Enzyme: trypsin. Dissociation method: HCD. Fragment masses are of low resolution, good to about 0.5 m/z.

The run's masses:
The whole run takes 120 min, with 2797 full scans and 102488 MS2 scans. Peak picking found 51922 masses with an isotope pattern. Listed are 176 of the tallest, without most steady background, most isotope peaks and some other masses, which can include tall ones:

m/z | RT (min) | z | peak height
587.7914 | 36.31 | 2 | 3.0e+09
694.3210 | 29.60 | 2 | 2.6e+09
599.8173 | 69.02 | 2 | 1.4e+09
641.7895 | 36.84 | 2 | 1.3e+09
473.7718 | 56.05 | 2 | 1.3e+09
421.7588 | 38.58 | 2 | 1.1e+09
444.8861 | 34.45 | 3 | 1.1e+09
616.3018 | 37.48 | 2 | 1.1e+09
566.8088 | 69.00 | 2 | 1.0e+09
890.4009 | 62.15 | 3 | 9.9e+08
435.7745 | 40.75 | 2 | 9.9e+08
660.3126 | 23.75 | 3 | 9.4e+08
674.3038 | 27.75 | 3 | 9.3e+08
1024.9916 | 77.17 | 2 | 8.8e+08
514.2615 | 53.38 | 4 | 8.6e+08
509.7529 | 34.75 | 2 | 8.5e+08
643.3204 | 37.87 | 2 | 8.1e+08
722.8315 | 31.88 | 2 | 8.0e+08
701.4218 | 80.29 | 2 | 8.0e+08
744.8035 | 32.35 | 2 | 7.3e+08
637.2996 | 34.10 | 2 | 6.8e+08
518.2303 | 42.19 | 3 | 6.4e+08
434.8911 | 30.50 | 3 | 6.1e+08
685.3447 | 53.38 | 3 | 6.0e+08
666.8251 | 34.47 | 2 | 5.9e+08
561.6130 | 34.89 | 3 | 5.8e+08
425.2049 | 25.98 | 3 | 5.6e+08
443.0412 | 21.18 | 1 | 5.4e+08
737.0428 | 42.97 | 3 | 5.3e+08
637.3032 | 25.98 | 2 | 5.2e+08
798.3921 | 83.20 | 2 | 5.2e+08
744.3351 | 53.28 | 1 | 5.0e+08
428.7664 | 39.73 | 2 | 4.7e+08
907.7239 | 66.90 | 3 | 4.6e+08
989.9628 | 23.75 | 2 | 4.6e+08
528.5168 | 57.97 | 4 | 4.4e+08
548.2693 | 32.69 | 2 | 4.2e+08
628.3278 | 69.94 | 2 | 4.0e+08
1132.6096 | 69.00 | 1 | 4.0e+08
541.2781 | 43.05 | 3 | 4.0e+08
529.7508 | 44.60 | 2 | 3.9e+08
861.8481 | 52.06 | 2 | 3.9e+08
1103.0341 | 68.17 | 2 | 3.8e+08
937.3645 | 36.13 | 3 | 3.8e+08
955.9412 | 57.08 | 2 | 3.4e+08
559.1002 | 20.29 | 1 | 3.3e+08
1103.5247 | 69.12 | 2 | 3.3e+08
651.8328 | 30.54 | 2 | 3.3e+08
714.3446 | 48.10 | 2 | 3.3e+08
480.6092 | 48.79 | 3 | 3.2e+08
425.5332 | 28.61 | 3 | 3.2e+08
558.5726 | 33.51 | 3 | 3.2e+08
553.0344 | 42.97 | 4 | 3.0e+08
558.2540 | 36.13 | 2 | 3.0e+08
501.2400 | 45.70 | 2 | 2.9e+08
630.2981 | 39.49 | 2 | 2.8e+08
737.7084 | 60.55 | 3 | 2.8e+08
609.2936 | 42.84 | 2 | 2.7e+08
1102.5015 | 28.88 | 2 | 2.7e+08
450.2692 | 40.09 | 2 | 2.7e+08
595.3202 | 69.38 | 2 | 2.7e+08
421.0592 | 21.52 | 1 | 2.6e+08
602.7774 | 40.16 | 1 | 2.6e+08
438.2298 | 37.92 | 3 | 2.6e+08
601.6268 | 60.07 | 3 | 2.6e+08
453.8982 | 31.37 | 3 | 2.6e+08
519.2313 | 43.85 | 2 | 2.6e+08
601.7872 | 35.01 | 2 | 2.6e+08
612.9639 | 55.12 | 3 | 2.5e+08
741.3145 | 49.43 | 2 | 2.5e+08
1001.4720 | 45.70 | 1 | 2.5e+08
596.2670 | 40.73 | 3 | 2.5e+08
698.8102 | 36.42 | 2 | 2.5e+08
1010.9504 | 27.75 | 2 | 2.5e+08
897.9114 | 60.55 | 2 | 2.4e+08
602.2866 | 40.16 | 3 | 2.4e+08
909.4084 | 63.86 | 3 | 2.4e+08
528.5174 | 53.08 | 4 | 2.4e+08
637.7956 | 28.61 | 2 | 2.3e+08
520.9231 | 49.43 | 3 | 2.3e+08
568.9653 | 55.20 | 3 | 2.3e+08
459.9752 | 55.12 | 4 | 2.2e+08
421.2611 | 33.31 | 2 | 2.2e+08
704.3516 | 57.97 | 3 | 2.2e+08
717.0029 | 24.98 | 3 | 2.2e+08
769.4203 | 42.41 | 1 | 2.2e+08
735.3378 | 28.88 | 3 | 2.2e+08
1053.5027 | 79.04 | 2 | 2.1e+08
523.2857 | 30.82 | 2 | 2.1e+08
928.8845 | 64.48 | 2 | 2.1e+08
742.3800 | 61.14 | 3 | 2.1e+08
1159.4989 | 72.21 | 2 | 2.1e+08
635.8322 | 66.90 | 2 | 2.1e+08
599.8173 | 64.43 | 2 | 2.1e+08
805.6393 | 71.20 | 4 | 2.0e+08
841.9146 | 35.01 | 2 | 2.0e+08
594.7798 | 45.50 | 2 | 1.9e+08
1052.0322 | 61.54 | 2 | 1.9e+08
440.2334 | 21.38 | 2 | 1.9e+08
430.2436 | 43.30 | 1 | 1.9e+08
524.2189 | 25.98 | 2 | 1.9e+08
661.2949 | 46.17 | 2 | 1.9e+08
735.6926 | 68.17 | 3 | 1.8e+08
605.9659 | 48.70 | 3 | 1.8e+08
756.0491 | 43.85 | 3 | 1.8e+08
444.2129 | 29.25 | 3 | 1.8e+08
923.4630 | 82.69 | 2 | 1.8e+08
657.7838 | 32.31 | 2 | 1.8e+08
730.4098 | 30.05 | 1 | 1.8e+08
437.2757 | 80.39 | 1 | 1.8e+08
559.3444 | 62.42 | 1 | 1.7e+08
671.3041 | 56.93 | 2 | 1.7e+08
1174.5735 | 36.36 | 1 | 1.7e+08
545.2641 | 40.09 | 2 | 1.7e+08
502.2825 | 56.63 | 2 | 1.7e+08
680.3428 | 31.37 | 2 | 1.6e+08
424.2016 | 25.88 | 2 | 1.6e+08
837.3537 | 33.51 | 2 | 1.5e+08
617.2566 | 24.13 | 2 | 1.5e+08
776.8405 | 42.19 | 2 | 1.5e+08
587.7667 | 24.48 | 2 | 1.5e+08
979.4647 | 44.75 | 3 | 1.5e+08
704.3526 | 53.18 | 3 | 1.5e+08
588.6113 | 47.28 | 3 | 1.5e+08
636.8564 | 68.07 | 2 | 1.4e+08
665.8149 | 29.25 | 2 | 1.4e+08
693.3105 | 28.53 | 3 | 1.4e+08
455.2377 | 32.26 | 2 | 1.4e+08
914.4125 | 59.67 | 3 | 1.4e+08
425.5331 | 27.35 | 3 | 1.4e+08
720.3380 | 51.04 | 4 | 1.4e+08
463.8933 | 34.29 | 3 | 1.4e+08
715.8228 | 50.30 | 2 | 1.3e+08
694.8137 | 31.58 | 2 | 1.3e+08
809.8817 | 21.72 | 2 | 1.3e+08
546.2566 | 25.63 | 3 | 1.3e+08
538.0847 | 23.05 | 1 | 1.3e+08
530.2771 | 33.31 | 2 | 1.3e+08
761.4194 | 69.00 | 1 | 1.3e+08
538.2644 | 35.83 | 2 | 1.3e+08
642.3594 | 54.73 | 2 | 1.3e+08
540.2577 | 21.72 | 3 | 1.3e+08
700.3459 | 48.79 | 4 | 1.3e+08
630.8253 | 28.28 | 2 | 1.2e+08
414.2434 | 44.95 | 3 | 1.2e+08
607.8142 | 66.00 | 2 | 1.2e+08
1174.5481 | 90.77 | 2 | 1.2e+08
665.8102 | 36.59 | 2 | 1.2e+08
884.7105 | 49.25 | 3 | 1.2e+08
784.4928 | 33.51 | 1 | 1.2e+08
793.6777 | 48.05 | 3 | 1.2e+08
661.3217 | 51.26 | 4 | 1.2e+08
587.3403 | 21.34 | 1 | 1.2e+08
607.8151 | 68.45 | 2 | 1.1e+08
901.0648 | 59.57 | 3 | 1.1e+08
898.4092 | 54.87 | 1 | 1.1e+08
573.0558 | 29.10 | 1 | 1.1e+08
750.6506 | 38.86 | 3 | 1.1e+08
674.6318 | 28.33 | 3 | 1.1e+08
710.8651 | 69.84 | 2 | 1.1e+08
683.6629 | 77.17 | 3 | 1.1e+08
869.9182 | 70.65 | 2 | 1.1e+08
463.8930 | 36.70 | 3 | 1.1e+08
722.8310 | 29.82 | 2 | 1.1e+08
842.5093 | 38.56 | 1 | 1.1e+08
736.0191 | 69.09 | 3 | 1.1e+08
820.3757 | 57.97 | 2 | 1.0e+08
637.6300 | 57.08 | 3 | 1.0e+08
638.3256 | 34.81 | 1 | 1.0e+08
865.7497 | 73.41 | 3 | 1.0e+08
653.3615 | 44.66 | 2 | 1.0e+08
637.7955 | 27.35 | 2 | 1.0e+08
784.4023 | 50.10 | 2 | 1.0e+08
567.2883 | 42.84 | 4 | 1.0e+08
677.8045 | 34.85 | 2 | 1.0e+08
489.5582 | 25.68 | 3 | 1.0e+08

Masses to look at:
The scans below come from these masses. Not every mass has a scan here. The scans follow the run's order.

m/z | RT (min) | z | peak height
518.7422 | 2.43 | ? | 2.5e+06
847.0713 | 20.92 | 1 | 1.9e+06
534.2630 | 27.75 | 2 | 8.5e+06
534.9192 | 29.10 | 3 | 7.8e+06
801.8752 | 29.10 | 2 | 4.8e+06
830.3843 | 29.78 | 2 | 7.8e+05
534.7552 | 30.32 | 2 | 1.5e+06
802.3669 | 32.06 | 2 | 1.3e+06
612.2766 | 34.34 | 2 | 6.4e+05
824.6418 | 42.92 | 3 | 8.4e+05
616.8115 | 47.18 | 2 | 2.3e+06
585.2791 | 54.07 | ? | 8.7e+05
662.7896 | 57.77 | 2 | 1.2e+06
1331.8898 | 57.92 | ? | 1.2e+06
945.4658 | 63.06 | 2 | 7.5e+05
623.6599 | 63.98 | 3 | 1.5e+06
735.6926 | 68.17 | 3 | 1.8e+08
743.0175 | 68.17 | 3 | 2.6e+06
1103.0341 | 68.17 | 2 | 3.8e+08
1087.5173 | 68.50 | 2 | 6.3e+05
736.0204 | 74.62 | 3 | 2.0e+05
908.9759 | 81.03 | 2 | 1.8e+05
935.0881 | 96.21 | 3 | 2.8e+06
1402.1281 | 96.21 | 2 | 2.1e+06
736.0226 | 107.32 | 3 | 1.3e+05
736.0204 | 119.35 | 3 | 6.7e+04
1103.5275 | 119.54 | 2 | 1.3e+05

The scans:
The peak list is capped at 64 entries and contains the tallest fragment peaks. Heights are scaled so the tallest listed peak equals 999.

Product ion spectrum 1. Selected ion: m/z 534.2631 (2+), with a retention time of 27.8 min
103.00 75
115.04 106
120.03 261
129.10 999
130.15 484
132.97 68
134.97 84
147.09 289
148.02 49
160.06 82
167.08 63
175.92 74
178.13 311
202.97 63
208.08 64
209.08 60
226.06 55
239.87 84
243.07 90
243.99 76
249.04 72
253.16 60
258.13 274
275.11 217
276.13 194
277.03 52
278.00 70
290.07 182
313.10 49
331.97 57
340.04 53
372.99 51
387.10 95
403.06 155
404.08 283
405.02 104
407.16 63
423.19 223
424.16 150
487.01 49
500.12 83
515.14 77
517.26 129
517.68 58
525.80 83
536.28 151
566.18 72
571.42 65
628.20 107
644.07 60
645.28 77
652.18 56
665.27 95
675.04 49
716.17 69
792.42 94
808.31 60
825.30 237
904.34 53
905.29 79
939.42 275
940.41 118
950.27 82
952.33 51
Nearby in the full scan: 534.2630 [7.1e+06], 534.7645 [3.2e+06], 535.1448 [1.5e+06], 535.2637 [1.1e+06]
Fragment assignments:
- 147.09: y1
- 276.13: y2
- 423.19: y3
- 536.28: y4
- 665.27: y5
- 825.30: y6
- 939.42: y7
- 243.07: b2
- 403.06: b3
- 645.28: b5
- 792.42: b6
- 129.10: y1-H2O
- 258.13: y2-H2O
- 808.31: y6-NH3
- 226.06: b2-NH3
- 515.14: b4-NH3
- 628.20: b5-NH3
- 904.34: b7-NH3
- 120.03: imm. F
- 940.41: y7 13C
First choice: KNC[+57.0215]ELFEK
Estimated probability: 99%

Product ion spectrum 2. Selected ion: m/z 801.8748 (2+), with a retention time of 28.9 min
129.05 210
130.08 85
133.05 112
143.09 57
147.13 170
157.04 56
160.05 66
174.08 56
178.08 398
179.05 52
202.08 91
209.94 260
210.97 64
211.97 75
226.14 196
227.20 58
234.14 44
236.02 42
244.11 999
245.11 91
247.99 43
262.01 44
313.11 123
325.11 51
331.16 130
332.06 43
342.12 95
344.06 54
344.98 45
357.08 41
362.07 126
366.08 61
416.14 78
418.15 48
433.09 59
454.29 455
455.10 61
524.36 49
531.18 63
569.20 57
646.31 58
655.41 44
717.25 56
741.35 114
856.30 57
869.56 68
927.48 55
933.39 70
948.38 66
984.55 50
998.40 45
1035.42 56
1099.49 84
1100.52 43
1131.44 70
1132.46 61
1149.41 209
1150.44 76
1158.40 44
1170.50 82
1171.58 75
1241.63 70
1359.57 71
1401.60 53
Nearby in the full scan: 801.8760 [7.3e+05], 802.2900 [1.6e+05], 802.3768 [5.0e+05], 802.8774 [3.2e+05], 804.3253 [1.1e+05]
Fragment assignments:
- 147.13: y1
- 244.11: y2
- 357.08: y3
- 454.29: y4
- 569.20: y5
- 741.35: y7
- 869.56: y8
- 984.55: y9
- 1099.49: y10
- 1170.50: y11
- 1241.63: y12
- 1401.60: y13
- 202.08: b2
- 362.07: b3
- 433.09: b4
- 933.39: b9
- 1149.41: b11
- 1359.57: b13
- 129.05: y1-H2O
- 226.14: y2-H2O
- 344.06: b3-H2O
- 416.14: b4-NH3
- 717.25: b7-NH3
- 1131.44: b11-H2O
- 174.08: a2
- 455.10: y4 13C
- 1100.52: y10 13C
- 1150.44: b11 13C
- 1171.58: y11 13C
First choice: NSC[+57.0215]AADDKATDPLPK
Estimated probability: 99%

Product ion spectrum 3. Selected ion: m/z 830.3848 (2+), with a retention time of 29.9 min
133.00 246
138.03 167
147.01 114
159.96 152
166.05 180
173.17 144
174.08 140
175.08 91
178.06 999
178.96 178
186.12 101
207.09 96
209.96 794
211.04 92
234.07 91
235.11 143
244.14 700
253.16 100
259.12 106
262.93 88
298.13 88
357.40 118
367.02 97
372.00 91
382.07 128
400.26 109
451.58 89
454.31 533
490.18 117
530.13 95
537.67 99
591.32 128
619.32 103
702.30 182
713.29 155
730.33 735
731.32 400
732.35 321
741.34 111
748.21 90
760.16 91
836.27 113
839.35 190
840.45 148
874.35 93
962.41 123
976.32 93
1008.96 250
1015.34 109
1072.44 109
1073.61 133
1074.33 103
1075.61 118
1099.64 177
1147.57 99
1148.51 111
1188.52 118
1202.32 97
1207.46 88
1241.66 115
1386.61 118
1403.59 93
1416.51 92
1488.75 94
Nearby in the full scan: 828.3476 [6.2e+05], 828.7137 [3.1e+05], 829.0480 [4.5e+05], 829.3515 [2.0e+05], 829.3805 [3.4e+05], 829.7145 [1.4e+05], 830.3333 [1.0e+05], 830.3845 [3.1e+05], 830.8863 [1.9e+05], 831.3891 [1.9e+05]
Relative to scan 2, this peptide measures about 57.02 Da heavier. Recurring here: scan 2's y1, y2, y3, y4, y7, y10 and y12. Moved by the same mass: scan 2's b2 to 259.12, b4 to 490.18, b13 to 1416.51.
Fragment assignments:
- 147.01: y1
- 244.14: y2
- 357.40: y3
- 454.31: y4
- 741.34: y7
- 1099.64: y10
- 1241.66: y12
- 1488.75: y14
- 259.12: b2
- 490.18: b4
- 1416.51: b13
- 1074.33: b10-NH3
- 1188.52: b11-H2O
First choice: [+57.0215]-NSC[+57.0215]AADDKATDPLPK
Estimated probability: 75%

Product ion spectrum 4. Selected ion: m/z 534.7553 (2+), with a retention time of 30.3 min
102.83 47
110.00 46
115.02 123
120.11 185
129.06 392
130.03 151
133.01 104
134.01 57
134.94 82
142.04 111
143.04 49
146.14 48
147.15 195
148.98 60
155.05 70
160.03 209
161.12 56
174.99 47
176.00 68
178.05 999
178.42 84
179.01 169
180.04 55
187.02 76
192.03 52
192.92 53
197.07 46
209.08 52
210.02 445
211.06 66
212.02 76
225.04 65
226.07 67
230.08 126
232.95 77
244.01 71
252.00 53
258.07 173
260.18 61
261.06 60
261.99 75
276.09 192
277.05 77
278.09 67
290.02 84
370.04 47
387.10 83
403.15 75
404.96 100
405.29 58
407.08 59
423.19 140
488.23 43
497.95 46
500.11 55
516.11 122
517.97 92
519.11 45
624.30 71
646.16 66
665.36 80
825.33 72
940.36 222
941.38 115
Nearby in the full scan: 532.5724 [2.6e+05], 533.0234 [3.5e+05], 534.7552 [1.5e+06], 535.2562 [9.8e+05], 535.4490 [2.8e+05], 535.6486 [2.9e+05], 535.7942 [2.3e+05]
Against scan 1, the neutral mass is about 0.98 Da heavier. Recurring here: scan 1's y1, y2, y3, y5 and y6.
Fragment assignments:
- 147.15: y1
- 276.09: y2
- 423.19: y3
- 665.36: y5
- 825.33: y6
- 940.36: y7
- 244.01: b2
- 646.16: b5
- 129.06: y1-H2O
- 258.07: y2-H2O
- 226.07: b2-H2O
- 387.10: b3-NH3
- 516.11: b4-NH3
- 120.11: imm. F
- 941.38: y7 13C
First choice: KN[+0.9840]C[+57.0215]ELFEK
Estimated probability: 99%

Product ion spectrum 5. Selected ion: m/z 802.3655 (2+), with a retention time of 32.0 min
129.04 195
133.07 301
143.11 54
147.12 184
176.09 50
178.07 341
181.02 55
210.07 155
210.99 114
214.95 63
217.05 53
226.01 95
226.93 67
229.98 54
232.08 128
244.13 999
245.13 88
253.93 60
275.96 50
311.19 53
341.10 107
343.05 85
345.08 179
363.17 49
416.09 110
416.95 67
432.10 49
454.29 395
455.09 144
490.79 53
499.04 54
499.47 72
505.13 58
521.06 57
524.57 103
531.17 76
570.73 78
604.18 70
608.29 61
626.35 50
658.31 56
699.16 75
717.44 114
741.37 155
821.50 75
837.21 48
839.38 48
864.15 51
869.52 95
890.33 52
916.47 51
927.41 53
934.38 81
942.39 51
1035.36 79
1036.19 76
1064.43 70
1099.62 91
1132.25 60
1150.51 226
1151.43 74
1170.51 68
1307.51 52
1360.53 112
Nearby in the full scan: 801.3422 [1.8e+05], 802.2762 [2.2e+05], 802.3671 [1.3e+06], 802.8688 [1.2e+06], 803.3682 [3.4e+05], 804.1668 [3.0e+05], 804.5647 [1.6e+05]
Relative to scan 2, this peptide measures about 0.98 Da heavier. Shared peaks include scan 2's y1, y2, y4, y7, y8, y10 and y11.
Fragment assignments:
- 147.12: y1
- 244.13: y2
- 454.29: y4
- 741.37: y7
- 869.52: y8
- 1099.62: y10
- 1170.51: y11
- 363.17: b3
- 505.13: b5
- 934.38: b9
- 1035.36: b10
- 1150.51: b11
- 1360.53: b13
- 129.04: y1-H2O
- 345.08: b3-H2O
- 416.09: b4-H2O
- 916.47: b9-H2O
- 1151.43: b11 13C
First choice: N[+0.9840]SC[+57.0215]AADDKATDPLPK
Estimated probability: 98%

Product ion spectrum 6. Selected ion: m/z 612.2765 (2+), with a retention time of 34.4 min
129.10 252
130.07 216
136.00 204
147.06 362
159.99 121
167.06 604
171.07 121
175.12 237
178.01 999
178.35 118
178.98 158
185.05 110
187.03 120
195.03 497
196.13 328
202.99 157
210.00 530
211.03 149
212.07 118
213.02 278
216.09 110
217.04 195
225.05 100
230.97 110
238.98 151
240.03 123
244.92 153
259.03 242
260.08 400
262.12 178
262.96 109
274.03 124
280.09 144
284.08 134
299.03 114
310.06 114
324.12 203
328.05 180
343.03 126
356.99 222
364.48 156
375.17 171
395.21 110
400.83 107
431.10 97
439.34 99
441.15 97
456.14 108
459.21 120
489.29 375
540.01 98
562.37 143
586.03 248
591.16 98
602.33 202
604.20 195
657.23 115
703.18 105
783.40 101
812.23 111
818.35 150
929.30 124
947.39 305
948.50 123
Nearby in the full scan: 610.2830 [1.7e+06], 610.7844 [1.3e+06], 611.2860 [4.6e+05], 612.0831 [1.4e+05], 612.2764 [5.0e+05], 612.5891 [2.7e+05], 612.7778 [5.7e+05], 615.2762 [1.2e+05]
Fragment assignments:
- 147.06: y1
- 260.08: y2
- 375.17: y3
- 489.29: y4
- 602.33: y5
- 818.35: y7
- 947.39: y8
- 129.10: y1-H2O
- 259.03: b2-H2O
- 948.50: y8 13C
First choice: EM[+15.9949]EDTLNDLK
Estimated probability: 99%

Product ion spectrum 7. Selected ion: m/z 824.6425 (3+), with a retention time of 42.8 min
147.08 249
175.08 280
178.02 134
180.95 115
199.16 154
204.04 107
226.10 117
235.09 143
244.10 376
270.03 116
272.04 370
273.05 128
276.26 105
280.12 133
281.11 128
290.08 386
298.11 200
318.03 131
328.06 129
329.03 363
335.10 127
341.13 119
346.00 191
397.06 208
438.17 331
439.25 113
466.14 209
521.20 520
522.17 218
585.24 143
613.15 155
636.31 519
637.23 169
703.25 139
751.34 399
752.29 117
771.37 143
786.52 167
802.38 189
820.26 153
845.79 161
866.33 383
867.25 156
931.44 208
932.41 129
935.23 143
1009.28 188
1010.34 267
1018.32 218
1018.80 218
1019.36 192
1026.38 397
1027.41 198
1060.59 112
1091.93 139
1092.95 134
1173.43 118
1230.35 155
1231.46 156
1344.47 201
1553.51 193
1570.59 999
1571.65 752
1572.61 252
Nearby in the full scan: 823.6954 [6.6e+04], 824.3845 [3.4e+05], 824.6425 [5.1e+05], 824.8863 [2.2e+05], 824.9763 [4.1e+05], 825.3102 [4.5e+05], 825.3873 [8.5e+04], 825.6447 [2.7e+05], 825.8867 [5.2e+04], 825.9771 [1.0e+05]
Fragment assignments:
- 175.08: y1
- 335.10: y2
- 521.20: y4
- 636.31: y5
- 751.34: y6
- 866.33: y7
- 1026.38: y8
- 1173.43: y9
- 1230.35: y10
- 1344.47: y11
- 1570.59: y13
- 1018.32: y17++
- 1091.93: y18++
- 290.08: b2
- 1553.51: y13-NH3
- 272.04: b2-H2O
- 1060.59: b18-H2O++
- 522.17: y4 13C
- 637.23: y5 13C
- 752.29: y6 13C
- 867.25: y7 13C
- 1027.41: y8 13C
- 1571.65: y13 13C
First choice: EC[+57.0215]FPAC[+57.0215]HPENGFC[+57.0215]DDDSVC[+57.0215]R
Estimated probability: 99%

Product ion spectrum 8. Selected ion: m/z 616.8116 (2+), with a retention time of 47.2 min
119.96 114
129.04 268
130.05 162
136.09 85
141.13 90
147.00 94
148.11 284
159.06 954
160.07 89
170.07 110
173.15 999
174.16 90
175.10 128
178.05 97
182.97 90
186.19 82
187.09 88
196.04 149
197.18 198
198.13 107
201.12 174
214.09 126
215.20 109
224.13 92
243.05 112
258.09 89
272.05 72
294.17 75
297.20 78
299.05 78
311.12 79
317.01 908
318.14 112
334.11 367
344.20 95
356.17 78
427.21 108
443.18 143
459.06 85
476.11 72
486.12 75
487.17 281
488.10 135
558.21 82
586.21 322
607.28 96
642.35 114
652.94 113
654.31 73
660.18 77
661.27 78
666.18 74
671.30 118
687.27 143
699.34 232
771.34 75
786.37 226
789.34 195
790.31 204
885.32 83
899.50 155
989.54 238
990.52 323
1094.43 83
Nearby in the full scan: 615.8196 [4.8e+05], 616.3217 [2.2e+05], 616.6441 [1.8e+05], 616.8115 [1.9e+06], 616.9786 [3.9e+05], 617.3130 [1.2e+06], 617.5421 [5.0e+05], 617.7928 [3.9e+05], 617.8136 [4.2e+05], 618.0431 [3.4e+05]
Fragment assignments:
- 148.11: y1
- 334.11: y2
- 661.27: y5
- 790.31: y6
- 201.12: b2
- 258.09: b3
- 443.18: b5
- 687.27: b7
- 786.37: b8
- 899.50: b9
- 297.20: b4-H2O
- 173.15: a2
- 159.06: imm. W
First choice: TVGGKEDVIWE
Estimated probability: 99%

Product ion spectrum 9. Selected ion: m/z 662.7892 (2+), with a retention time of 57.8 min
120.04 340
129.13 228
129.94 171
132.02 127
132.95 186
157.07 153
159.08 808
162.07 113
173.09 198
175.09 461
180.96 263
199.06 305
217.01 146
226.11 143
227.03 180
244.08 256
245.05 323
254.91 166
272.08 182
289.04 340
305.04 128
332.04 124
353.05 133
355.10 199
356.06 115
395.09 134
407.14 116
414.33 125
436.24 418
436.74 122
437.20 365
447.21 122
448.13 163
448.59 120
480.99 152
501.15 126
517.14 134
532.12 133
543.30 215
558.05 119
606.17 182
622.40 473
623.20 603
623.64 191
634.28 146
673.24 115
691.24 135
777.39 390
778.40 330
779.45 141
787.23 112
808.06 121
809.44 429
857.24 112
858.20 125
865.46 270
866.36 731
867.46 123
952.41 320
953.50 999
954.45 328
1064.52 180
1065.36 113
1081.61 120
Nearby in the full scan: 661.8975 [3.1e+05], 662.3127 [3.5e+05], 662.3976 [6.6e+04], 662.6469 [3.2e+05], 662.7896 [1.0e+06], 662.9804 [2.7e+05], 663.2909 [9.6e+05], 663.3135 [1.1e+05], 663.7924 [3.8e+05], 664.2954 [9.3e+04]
Fragment assignments:
- 175.09: y1
- 289.04: y2
- 436.24: y3
- 622.40: y4
- 865.46: y6
- 952.41: y7
- 245.05: b2
- 517.14: b5
- 157.07: y1-H2O
- 272.08: y2-NH3
- 227.03: b2-H2O
- 355.10: b3-H2O
- 217.01: a2
- 120.04: imm. F
- 159.08: imm. W
First choice: EDQSGWWFNR
Estimated probability: 99%

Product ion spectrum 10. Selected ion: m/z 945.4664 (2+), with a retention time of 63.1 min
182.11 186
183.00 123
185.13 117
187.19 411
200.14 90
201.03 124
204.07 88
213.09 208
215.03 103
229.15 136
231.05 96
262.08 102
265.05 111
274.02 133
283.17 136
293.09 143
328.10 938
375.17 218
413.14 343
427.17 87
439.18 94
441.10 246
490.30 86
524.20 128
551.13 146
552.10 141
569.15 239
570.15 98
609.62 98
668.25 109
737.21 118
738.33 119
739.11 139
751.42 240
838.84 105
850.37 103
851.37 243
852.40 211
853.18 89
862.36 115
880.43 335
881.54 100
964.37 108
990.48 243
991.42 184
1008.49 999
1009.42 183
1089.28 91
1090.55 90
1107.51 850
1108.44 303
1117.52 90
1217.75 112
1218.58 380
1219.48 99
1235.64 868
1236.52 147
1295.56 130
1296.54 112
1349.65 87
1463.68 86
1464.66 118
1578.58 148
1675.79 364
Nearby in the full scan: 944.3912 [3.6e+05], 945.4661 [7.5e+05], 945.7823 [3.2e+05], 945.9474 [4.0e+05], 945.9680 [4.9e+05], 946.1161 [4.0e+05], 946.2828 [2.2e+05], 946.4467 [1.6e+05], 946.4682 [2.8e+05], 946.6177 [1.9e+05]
Fragment assignments:
- 262.08: y2
- 375.17: y3
- 490.30: y4
- 751.42: y6
- 880.43: y7
- 1008.49: y8
- 1107.51: y9
- 1235.64: y10
- 1463.68: y12
- 1675.79: y14
- 215.03: b2
- 427.17: b4
- 862.36: y7-H2O
- 990.48: y8-H2O
- 1090.55: y9-NH3
- 1218.58: y10-NH3
- 524.20: b5-H2O
- 187.19: a2
- 881.54: y7 13C
- 1009.42: y8 13C
- 1108.44: y9 13C
- 1219.48: y10-NH3 13C
- 1236.52: y10 13C
First choice: TLPDDIQVQENFDLSR
Estimated probability: 99%

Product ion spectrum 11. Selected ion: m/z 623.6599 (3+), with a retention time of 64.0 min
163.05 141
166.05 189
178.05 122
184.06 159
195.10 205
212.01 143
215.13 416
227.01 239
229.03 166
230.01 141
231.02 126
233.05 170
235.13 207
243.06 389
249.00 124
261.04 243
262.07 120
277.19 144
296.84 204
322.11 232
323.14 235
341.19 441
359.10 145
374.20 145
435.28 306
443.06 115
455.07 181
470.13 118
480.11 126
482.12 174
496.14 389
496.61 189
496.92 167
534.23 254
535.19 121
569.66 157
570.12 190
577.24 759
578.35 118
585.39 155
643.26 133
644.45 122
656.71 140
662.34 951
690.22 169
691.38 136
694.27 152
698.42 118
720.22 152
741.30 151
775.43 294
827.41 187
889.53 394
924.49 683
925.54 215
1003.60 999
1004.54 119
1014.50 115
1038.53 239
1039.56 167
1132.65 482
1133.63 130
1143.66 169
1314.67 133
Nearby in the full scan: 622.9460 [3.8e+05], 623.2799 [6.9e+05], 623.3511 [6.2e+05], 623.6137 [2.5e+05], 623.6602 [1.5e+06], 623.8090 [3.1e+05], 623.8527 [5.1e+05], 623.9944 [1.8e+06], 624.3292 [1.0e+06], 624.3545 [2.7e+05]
Fragment assignments:
- 480.11: y4
- 577.24: y5
- 827.41: y7
- 924.49: y8
- 1038.53: y9
- 1314.67: y11
- 359.10: b3
- 215.13: y2-NH3
- 341.19: b3-H2O or y9-H2O+++
- 578.35: y5 13C
- 925.54: y8 13C
- 1039.56: y9 13C
First choice: ETQVPYINPHIPFTGR
Estimated probability: 99%

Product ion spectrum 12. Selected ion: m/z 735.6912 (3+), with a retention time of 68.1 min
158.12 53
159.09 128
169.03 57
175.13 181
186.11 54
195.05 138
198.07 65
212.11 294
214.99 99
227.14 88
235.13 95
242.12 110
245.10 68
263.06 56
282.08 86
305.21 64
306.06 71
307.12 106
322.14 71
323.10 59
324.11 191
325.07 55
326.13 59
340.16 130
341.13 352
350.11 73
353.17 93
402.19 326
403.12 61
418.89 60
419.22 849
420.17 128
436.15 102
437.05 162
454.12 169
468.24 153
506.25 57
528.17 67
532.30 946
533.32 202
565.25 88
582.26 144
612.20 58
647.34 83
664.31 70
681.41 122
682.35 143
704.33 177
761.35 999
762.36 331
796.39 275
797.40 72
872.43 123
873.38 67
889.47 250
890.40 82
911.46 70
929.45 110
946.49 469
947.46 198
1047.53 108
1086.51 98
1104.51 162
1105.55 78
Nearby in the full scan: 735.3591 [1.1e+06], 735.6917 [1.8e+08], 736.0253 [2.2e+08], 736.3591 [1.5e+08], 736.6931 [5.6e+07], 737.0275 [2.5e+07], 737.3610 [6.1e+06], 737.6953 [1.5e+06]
Fragment assignments:
- 175.13: y1
- 322.14: y2
- 419.22: y3
- 532.30: y4
- 647.34: y5
- 704.33: y6
- 761.35: y7
- 889.47: y8
- 946.49: y9
- 1047.53: y10
- 1104.51: y11
- 212.11: b2
- 341.13: b3
- 454.12: b4
- 582.26: b5
- 681.41: b6
- 796.39: b7
- 158.12: y1-NH3
- 305.21: y2-NH3
- 402.19: y3-NH3
- 872.43: y8-NH3
- 929.45: y9-NH3
- 1086.51: y11-H2O
- 195.05: b2-NH3
- 436.15: b4-H2O
- 565.25: b5-NH3
- 664.31: b6-NH3
- 324.11: b3-NH3 or y5++
- 403.12: y3-NH3 13C
- 420.17: y3 13C
- 533.32: y4 13C
- 762.36: y7 13C
- 797.40: b7 13C
- 873.38: y8-NH3 13C
- 890.40: y8 13C
- 947.46: y9 13C
- 1105.55: y11 13C
First choice: NPELQVDFGTGTGQGGDIPFR
Estimated probability: 99%

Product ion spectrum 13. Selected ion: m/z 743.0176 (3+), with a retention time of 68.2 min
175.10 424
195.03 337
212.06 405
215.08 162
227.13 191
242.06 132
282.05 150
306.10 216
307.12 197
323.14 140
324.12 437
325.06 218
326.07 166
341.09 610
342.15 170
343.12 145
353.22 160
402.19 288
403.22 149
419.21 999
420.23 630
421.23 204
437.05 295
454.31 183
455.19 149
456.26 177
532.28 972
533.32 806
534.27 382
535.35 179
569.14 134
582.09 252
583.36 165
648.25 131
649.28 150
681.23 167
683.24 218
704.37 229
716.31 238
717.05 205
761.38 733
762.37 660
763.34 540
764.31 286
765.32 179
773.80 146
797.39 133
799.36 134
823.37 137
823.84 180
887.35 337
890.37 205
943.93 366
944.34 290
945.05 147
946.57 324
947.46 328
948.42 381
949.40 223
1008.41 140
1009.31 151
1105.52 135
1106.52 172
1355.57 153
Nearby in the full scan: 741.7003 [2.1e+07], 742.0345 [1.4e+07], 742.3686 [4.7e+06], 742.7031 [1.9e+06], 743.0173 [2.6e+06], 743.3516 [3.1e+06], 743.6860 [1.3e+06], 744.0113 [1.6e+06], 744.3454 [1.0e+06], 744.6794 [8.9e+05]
Fragment assignments: none made
First choice: no reliable match

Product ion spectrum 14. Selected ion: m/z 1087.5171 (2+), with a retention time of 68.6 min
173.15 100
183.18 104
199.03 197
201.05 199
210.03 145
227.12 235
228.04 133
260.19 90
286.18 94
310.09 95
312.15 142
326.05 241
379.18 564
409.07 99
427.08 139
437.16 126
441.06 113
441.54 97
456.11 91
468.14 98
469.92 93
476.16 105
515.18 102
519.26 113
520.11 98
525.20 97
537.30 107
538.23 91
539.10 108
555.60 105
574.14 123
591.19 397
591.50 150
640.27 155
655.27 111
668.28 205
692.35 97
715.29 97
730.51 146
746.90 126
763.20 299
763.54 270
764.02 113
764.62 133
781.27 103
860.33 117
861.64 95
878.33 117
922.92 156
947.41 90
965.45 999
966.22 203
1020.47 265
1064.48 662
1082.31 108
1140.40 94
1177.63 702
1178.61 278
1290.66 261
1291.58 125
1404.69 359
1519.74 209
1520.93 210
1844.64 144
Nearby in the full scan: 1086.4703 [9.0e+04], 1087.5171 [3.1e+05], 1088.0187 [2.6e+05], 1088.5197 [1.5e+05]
Fragment assignments:
- 379.18: y3
- 591.19: y5
- 692.35: y6
- 878.33: y8
- 965.45: y9
- 1064.48: y10
- 1177.63: y11
- 1290.66: y12
- 1404.69: y13
- 1519.74: y14
- 922.92: y17++
- 201.05: b2
- 427.08: b4
- 655.27: b6
- 476.16: y4-H2O
- 860.33: y8-H2O
- 947.41: y9-H2O
- 183.18: b2-H2O
- 312.15: b3-H2O
- 409.07: b4-H2O
- 173.15: a2
- 1178.61: y11 13C
- 1291.58: y12 13C
- 1520.93: y14 13C
First choice: EAEPEVDNLLVSDATPDGFR
Estimated probability: 99%

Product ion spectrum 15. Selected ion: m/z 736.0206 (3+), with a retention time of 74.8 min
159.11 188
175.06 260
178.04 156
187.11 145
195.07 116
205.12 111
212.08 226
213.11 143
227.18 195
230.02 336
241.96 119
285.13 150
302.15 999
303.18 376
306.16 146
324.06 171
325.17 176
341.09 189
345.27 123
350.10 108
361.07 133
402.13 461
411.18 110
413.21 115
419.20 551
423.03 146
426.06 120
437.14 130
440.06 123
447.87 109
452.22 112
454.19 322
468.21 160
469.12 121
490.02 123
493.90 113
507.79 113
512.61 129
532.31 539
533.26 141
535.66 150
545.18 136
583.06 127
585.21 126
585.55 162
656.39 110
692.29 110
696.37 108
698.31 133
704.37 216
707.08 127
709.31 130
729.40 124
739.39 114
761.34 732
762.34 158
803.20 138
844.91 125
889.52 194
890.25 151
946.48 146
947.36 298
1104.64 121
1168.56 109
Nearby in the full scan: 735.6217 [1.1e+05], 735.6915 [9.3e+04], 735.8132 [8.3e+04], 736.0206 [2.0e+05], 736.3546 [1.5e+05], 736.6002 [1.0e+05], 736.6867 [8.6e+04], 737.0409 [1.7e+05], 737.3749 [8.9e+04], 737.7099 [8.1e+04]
Fragment assignments:
- 175.06: y1
- 419.20: y3
- 532.31: y4
- 704.37: y6
- 761.34: y7
- 889.52: y8
- 946.48: y9
- 1104.64: y11
- 212.08: b2
- 341.09: b3
- 454.19: b4
- 195.07: b2-NH3
- 437.14: b4-NH3
- 324.06: b3-NH3 or y5++
- 533.26: y4 13C
- 762.34: y7 13C
First choice: NPELQ[+0.9840]VDFGTGTGQGGDIPFR
Estimated probability: 45%
Not ruled out: NPELQVDFGTGTGEGGDIPFR (45%)

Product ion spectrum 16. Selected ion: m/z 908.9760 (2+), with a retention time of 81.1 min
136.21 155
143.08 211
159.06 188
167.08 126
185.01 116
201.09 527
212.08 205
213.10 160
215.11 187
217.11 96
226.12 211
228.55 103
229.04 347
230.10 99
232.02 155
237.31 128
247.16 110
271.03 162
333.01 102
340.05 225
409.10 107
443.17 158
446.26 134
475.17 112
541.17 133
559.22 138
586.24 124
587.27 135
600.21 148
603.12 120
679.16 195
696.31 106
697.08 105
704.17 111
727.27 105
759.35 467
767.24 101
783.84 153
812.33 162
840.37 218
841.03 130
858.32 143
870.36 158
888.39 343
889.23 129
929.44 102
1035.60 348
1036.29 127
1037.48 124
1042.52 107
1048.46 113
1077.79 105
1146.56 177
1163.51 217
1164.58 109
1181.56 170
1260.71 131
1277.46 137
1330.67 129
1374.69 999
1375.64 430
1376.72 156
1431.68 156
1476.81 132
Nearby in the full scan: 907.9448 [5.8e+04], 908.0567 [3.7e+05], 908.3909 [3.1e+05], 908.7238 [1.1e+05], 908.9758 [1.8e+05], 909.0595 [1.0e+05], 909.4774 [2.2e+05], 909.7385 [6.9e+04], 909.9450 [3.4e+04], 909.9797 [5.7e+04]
Fragment assignments:
- 232.02: y2
- 333.01: y3
- 446.26: y4
- 559.22: y5
- 759.35: y7
- 888.39: y8
- 1035.60: y9
- 1163.51: y10
- 1277.46: y11
- 1374.69: y12
- 229.04: b2
- 443.17: b4
- 929.44: b8
- 870.36: y8-H2O
- 201.09: a2
- 889.23: y8 13C
- 1164.58: y10 13C
- 1375.64: y12 13C
First choice: DIITPNQFEAELLTGR
Estimated probability: 99%

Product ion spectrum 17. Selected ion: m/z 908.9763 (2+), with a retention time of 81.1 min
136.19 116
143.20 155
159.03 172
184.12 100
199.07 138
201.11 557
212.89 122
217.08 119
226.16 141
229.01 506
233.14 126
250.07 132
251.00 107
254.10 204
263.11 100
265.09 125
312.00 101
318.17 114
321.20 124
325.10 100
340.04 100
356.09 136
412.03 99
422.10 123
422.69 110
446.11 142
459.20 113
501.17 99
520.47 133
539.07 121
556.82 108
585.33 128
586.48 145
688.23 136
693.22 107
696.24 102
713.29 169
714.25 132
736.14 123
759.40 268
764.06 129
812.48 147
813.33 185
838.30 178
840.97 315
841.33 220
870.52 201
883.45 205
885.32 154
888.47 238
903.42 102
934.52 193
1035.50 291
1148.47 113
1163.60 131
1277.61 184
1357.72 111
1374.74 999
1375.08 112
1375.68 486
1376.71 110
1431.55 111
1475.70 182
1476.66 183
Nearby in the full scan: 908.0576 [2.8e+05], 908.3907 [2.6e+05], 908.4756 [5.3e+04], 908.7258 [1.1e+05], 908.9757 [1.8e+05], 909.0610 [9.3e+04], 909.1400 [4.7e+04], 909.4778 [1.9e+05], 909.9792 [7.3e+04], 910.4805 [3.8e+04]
Same precursor as scan 16 and at about the same time. The peaks in common include that scan's b2, y4, y7, y8, y9, y10, y11 and y12.
Fragment assignments:
- 446.11: y4
- 759.40: y7
- 888.47: y8
- 1035.50: y9
- 1163.60: y10
- 1277.61: y11
- 1374.74: y12
- 1475.70: y13
- 229.01: b2
- 201.11: a2
- 688.23: y6 or y12++
- 1476.66: y13 13C
First choice: DIITPNQFEAELLTGR
Estimated probability: 99%

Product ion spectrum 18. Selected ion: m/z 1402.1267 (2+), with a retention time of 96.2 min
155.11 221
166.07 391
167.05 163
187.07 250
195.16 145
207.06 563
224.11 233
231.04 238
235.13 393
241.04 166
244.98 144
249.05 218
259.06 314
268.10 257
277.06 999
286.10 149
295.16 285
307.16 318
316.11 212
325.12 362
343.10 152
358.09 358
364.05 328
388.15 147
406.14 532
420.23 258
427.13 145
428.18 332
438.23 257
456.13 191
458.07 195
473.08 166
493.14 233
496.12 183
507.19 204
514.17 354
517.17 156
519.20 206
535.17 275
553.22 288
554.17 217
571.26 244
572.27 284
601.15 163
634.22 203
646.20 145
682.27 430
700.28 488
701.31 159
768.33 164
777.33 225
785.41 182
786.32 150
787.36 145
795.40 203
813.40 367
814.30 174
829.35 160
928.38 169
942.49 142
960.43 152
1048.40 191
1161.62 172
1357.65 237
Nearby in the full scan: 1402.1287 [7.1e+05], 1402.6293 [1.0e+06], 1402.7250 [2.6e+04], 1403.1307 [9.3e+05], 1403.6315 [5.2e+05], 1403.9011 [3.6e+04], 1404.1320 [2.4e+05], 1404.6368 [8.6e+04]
Fragment assignments:
- 166.07: y1
- 295.16: y2
- 1357.65: y12
- 155.11: b2
- 343.10: b4
- 456.13: b5
- 700.28: b7
- 813.40: b8
- 960.43: b9
- 406.14: y3-H2O
- 224.11: b3-H2O
- 325.12: b4-H2O
- 438.23: b5-H2O
- 682.27: b7-H2O
- 795.40: b8-H2O
- 942.49: b9-H2O
- 785.41: a8
- 553.22: b6-H2O or y4-H2O
- 571.26: y4 or b6
- 701.31: b7 13C
- 814.30: b8 13C
First choice: GPSTLDELFEELDKNGDGEVSFEEF
Estimated probability: 90%

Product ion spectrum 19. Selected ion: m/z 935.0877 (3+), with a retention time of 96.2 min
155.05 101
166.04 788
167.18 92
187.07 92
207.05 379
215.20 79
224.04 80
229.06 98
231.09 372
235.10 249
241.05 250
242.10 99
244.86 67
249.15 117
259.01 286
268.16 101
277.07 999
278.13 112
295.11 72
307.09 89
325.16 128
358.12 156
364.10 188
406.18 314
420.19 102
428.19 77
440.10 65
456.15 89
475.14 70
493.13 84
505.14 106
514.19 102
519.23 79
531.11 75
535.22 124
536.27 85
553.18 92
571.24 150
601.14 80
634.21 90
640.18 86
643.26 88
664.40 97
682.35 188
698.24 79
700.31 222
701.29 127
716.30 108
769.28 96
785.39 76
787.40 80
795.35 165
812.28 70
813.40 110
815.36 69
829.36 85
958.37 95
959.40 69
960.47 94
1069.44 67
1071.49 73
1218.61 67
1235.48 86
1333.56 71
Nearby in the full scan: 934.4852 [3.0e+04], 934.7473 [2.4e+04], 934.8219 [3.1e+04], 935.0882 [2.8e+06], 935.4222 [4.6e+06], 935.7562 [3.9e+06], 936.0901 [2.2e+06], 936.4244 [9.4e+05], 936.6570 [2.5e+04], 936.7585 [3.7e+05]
Same neutral mass as scan 18, at another charge and at about the same time. Shared peaks include scan 18's b2, b5, b7, b8, b9, y1 and y2.
Fragment assignments:
- 166.04: y1
- 295.11: y2
- 155.05: b2
- 456.15: b5
- 700.31: b7
- 813.40: b8
- 960.47: b9
- 1218.61: b11
- 277.07: y2-H2O
- 406.18: y3-H2O
- 224.04: b3-H2O
- 325.16: b4-H2O
- 682.35: b7-H2O
- 795.35: b8-H2O
- 1071.49: b10-H2O
- 428.19: a5
- 553.18: b6-H2O or y4-H2O
- 571.24: y4 or b6
- 701.29: b7 13C
First choice: GPSTLDELFEELDKNGDGEVSFEEF
Estimated probability: 99%

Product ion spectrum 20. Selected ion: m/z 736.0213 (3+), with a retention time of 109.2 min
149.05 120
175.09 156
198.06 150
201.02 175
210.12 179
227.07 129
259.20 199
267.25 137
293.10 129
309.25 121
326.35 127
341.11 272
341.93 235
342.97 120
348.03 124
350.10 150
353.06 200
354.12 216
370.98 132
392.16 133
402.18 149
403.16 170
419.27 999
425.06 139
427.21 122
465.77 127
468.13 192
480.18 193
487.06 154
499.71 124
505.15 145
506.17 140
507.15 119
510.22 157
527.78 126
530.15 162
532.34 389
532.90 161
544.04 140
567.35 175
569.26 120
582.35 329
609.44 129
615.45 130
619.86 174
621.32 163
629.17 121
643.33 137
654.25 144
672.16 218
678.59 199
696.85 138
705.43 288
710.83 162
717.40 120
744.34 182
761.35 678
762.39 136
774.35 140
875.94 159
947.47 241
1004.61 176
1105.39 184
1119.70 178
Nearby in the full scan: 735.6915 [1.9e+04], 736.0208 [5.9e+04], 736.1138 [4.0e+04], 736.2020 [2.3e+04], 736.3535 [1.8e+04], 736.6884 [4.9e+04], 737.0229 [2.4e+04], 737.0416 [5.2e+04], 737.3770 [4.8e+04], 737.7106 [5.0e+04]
Fragment assignments:
- 175.09: y1
- 419.27: y3
- 210.12: y3++
- 532.34: y4
- 761.35: y7
- 947.47: y9
- 341.11: b3
- 582.35: b5
- 402.18: y3-NH3
- 744.34: y7-NH3
- 621.32: b12-H2O++
- 762.39: y7 13C
First choice: NPELQVDFGTGTGEGGDIPFR
Estimated probability: 85%

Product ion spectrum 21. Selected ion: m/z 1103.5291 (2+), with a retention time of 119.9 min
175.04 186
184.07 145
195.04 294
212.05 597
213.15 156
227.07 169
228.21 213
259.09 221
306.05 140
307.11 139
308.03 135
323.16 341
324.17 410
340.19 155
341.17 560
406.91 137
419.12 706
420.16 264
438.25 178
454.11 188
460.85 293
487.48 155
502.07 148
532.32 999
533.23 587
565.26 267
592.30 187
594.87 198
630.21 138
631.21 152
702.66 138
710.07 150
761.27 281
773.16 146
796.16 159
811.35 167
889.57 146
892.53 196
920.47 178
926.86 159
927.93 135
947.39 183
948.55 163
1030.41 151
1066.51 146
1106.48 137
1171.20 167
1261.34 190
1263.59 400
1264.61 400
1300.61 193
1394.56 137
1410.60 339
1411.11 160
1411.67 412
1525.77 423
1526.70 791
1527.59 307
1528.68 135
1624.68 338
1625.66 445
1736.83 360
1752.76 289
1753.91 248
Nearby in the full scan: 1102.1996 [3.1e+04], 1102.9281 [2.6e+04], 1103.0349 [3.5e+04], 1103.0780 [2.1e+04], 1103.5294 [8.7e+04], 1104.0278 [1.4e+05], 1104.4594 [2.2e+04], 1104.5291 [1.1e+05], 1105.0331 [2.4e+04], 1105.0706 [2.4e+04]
The same neutral mass as scan 20, at another charge, but 11 min later. The peaks in common include that scan's b3, y1, y3, y4, y7 and y9.
Fragment assignments:
- 175.04: y1
- 419.12: y3
- 532.32: y4
- 761.27: y7
- 947.39: y9
- 1263.59: y13
- 1410.60: y14
- 1525.77: y15
- 1624.68: y16
- 1752.76: y17
- 212.05: b2
- 341.17: b3
- 454.11: b4
- 630.21: y5-NH3
- 1030.41: y10-H2O
- 594.87: y12-H2O++
- 195.04: b2-NH3
- 323.16: b3-H2O
- 565.26: b5-NH3
- 184.07: a2
- 420.16: y3 13C
- 1264.61: y13 13C
- 1753.91: y17 13C
First choice: NPELQVDFGTGTGEGGDIPFR
Estimated probability: 85%

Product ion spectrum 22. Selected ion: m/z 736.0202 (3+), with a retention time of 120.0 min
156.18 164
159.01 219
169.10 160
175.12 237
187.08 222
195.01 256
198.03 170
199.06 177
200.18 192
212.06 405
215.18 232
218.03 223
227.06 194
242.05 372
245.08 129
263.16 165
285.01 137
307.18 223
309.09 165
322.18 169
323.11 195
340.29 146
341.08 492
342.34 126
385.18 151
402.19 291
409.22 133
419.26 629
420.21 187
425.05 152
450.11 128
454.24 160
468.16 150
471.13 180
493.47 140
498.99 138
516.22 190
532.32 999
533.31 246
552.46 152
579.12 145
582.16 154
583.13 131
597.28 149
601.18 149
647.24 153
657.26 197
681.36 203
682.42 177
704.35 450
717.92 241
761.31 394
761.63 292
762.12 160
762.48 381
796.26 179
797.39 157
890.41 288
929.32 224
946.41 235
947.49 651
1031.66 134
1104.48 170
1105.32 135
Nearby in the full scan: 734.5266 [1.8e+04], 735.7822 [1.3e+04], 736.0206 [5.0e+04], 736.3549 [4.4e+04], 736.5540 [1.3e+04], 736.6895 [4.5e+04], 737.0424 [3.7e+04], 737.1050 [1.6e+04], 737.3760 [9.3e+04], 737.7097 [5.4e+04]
The same precursor as scan 20, but 11 min later. Shared peaks include that scan's b3, y1, y3, y4, y7 and y9.
Fragment assignments:
- 175.12: y1
- 322.18: y2
- 419.26: y3
- 532.32: y4
- 647.24: y5
- 704.35: y6
- 761.31: y7
- 890.41: y8
- 947.49: y9
- 212.06: b2
- 341.08: b3
- 454.24: b4
- 681.36: b6
- 402.19: y3-NH3
- 323.11: b3-H2O
- 420.21: y3 13C
- 533.31: y4 13C
First choice: NPELQVDFGTGTGEGGDIPFR
Estimated probability: 85%

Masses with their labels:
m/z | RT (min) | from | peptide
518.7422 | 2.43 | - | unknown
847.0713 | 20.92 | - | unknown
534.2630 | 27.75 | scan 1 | KNC[+57.0215]ELFEK
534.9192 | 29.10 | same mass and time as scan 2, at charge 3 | NSC[+57.0215]AADDKATDPLPK
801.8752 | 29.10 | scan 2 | NSC[+57.0215]AADDKATDPLPK
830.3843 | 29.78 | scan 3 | [+57.0215]-NSC[+57.0215]AADDKATDPLPK (uncertain)
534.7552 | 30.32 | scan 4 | KN[+0.9840]C[+57.0215]ELFEK
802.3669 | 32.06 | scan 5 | N[+0.9840]SC[+57.0215]AADDKATDPLPK
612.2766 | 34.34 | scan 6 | EM[+15.9949]EDTLNDLK
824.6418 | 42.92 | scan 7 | EC[+57.0215]FPAC[+57.0215]HPENGFC[+57.0215]DDDSVC[+57.0215]R
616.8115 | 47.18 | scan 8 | TVGGKEDVIWE
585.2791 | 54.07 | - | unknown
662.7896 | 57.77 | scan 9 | EDQSGWWFNR
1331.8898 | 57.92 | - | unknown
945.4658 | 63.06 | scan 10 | TLPDDIQVQENFDLSR
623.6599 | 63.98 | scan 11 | ETQVPYINPHIPFTGR
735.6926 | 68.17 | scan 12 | NPELQVDFGTGTGQGGDIPFR
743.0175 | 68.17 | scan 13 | unknown
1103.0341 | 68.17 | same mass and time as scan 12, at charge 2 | NPELQVDFGTGTGQGGDIPFR
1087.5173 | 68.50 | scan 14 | EAEPEVDNLLVSDATPDGFR
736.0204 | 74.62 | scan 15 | NPELQ[+0.9840]VDFGTGTGQGGDIPFR (only a guess)
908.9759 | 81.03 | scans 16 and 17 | DIITPNQFEAELLTGR
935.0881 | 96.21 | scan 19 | GPSTLDELFEELDKNGDGEVSFEEF
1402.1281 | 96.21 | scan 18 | GPSTLDELFEELDKNGDGEVSFEEF
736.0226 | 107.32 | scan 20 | NPELQVDFGTGTGEGGDIPFR
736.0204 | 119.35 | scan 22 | NPELQVDFGTGTGEGGDIPFR
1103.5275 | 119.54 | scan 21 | NPELQVDFGTGTGEGGDIPFR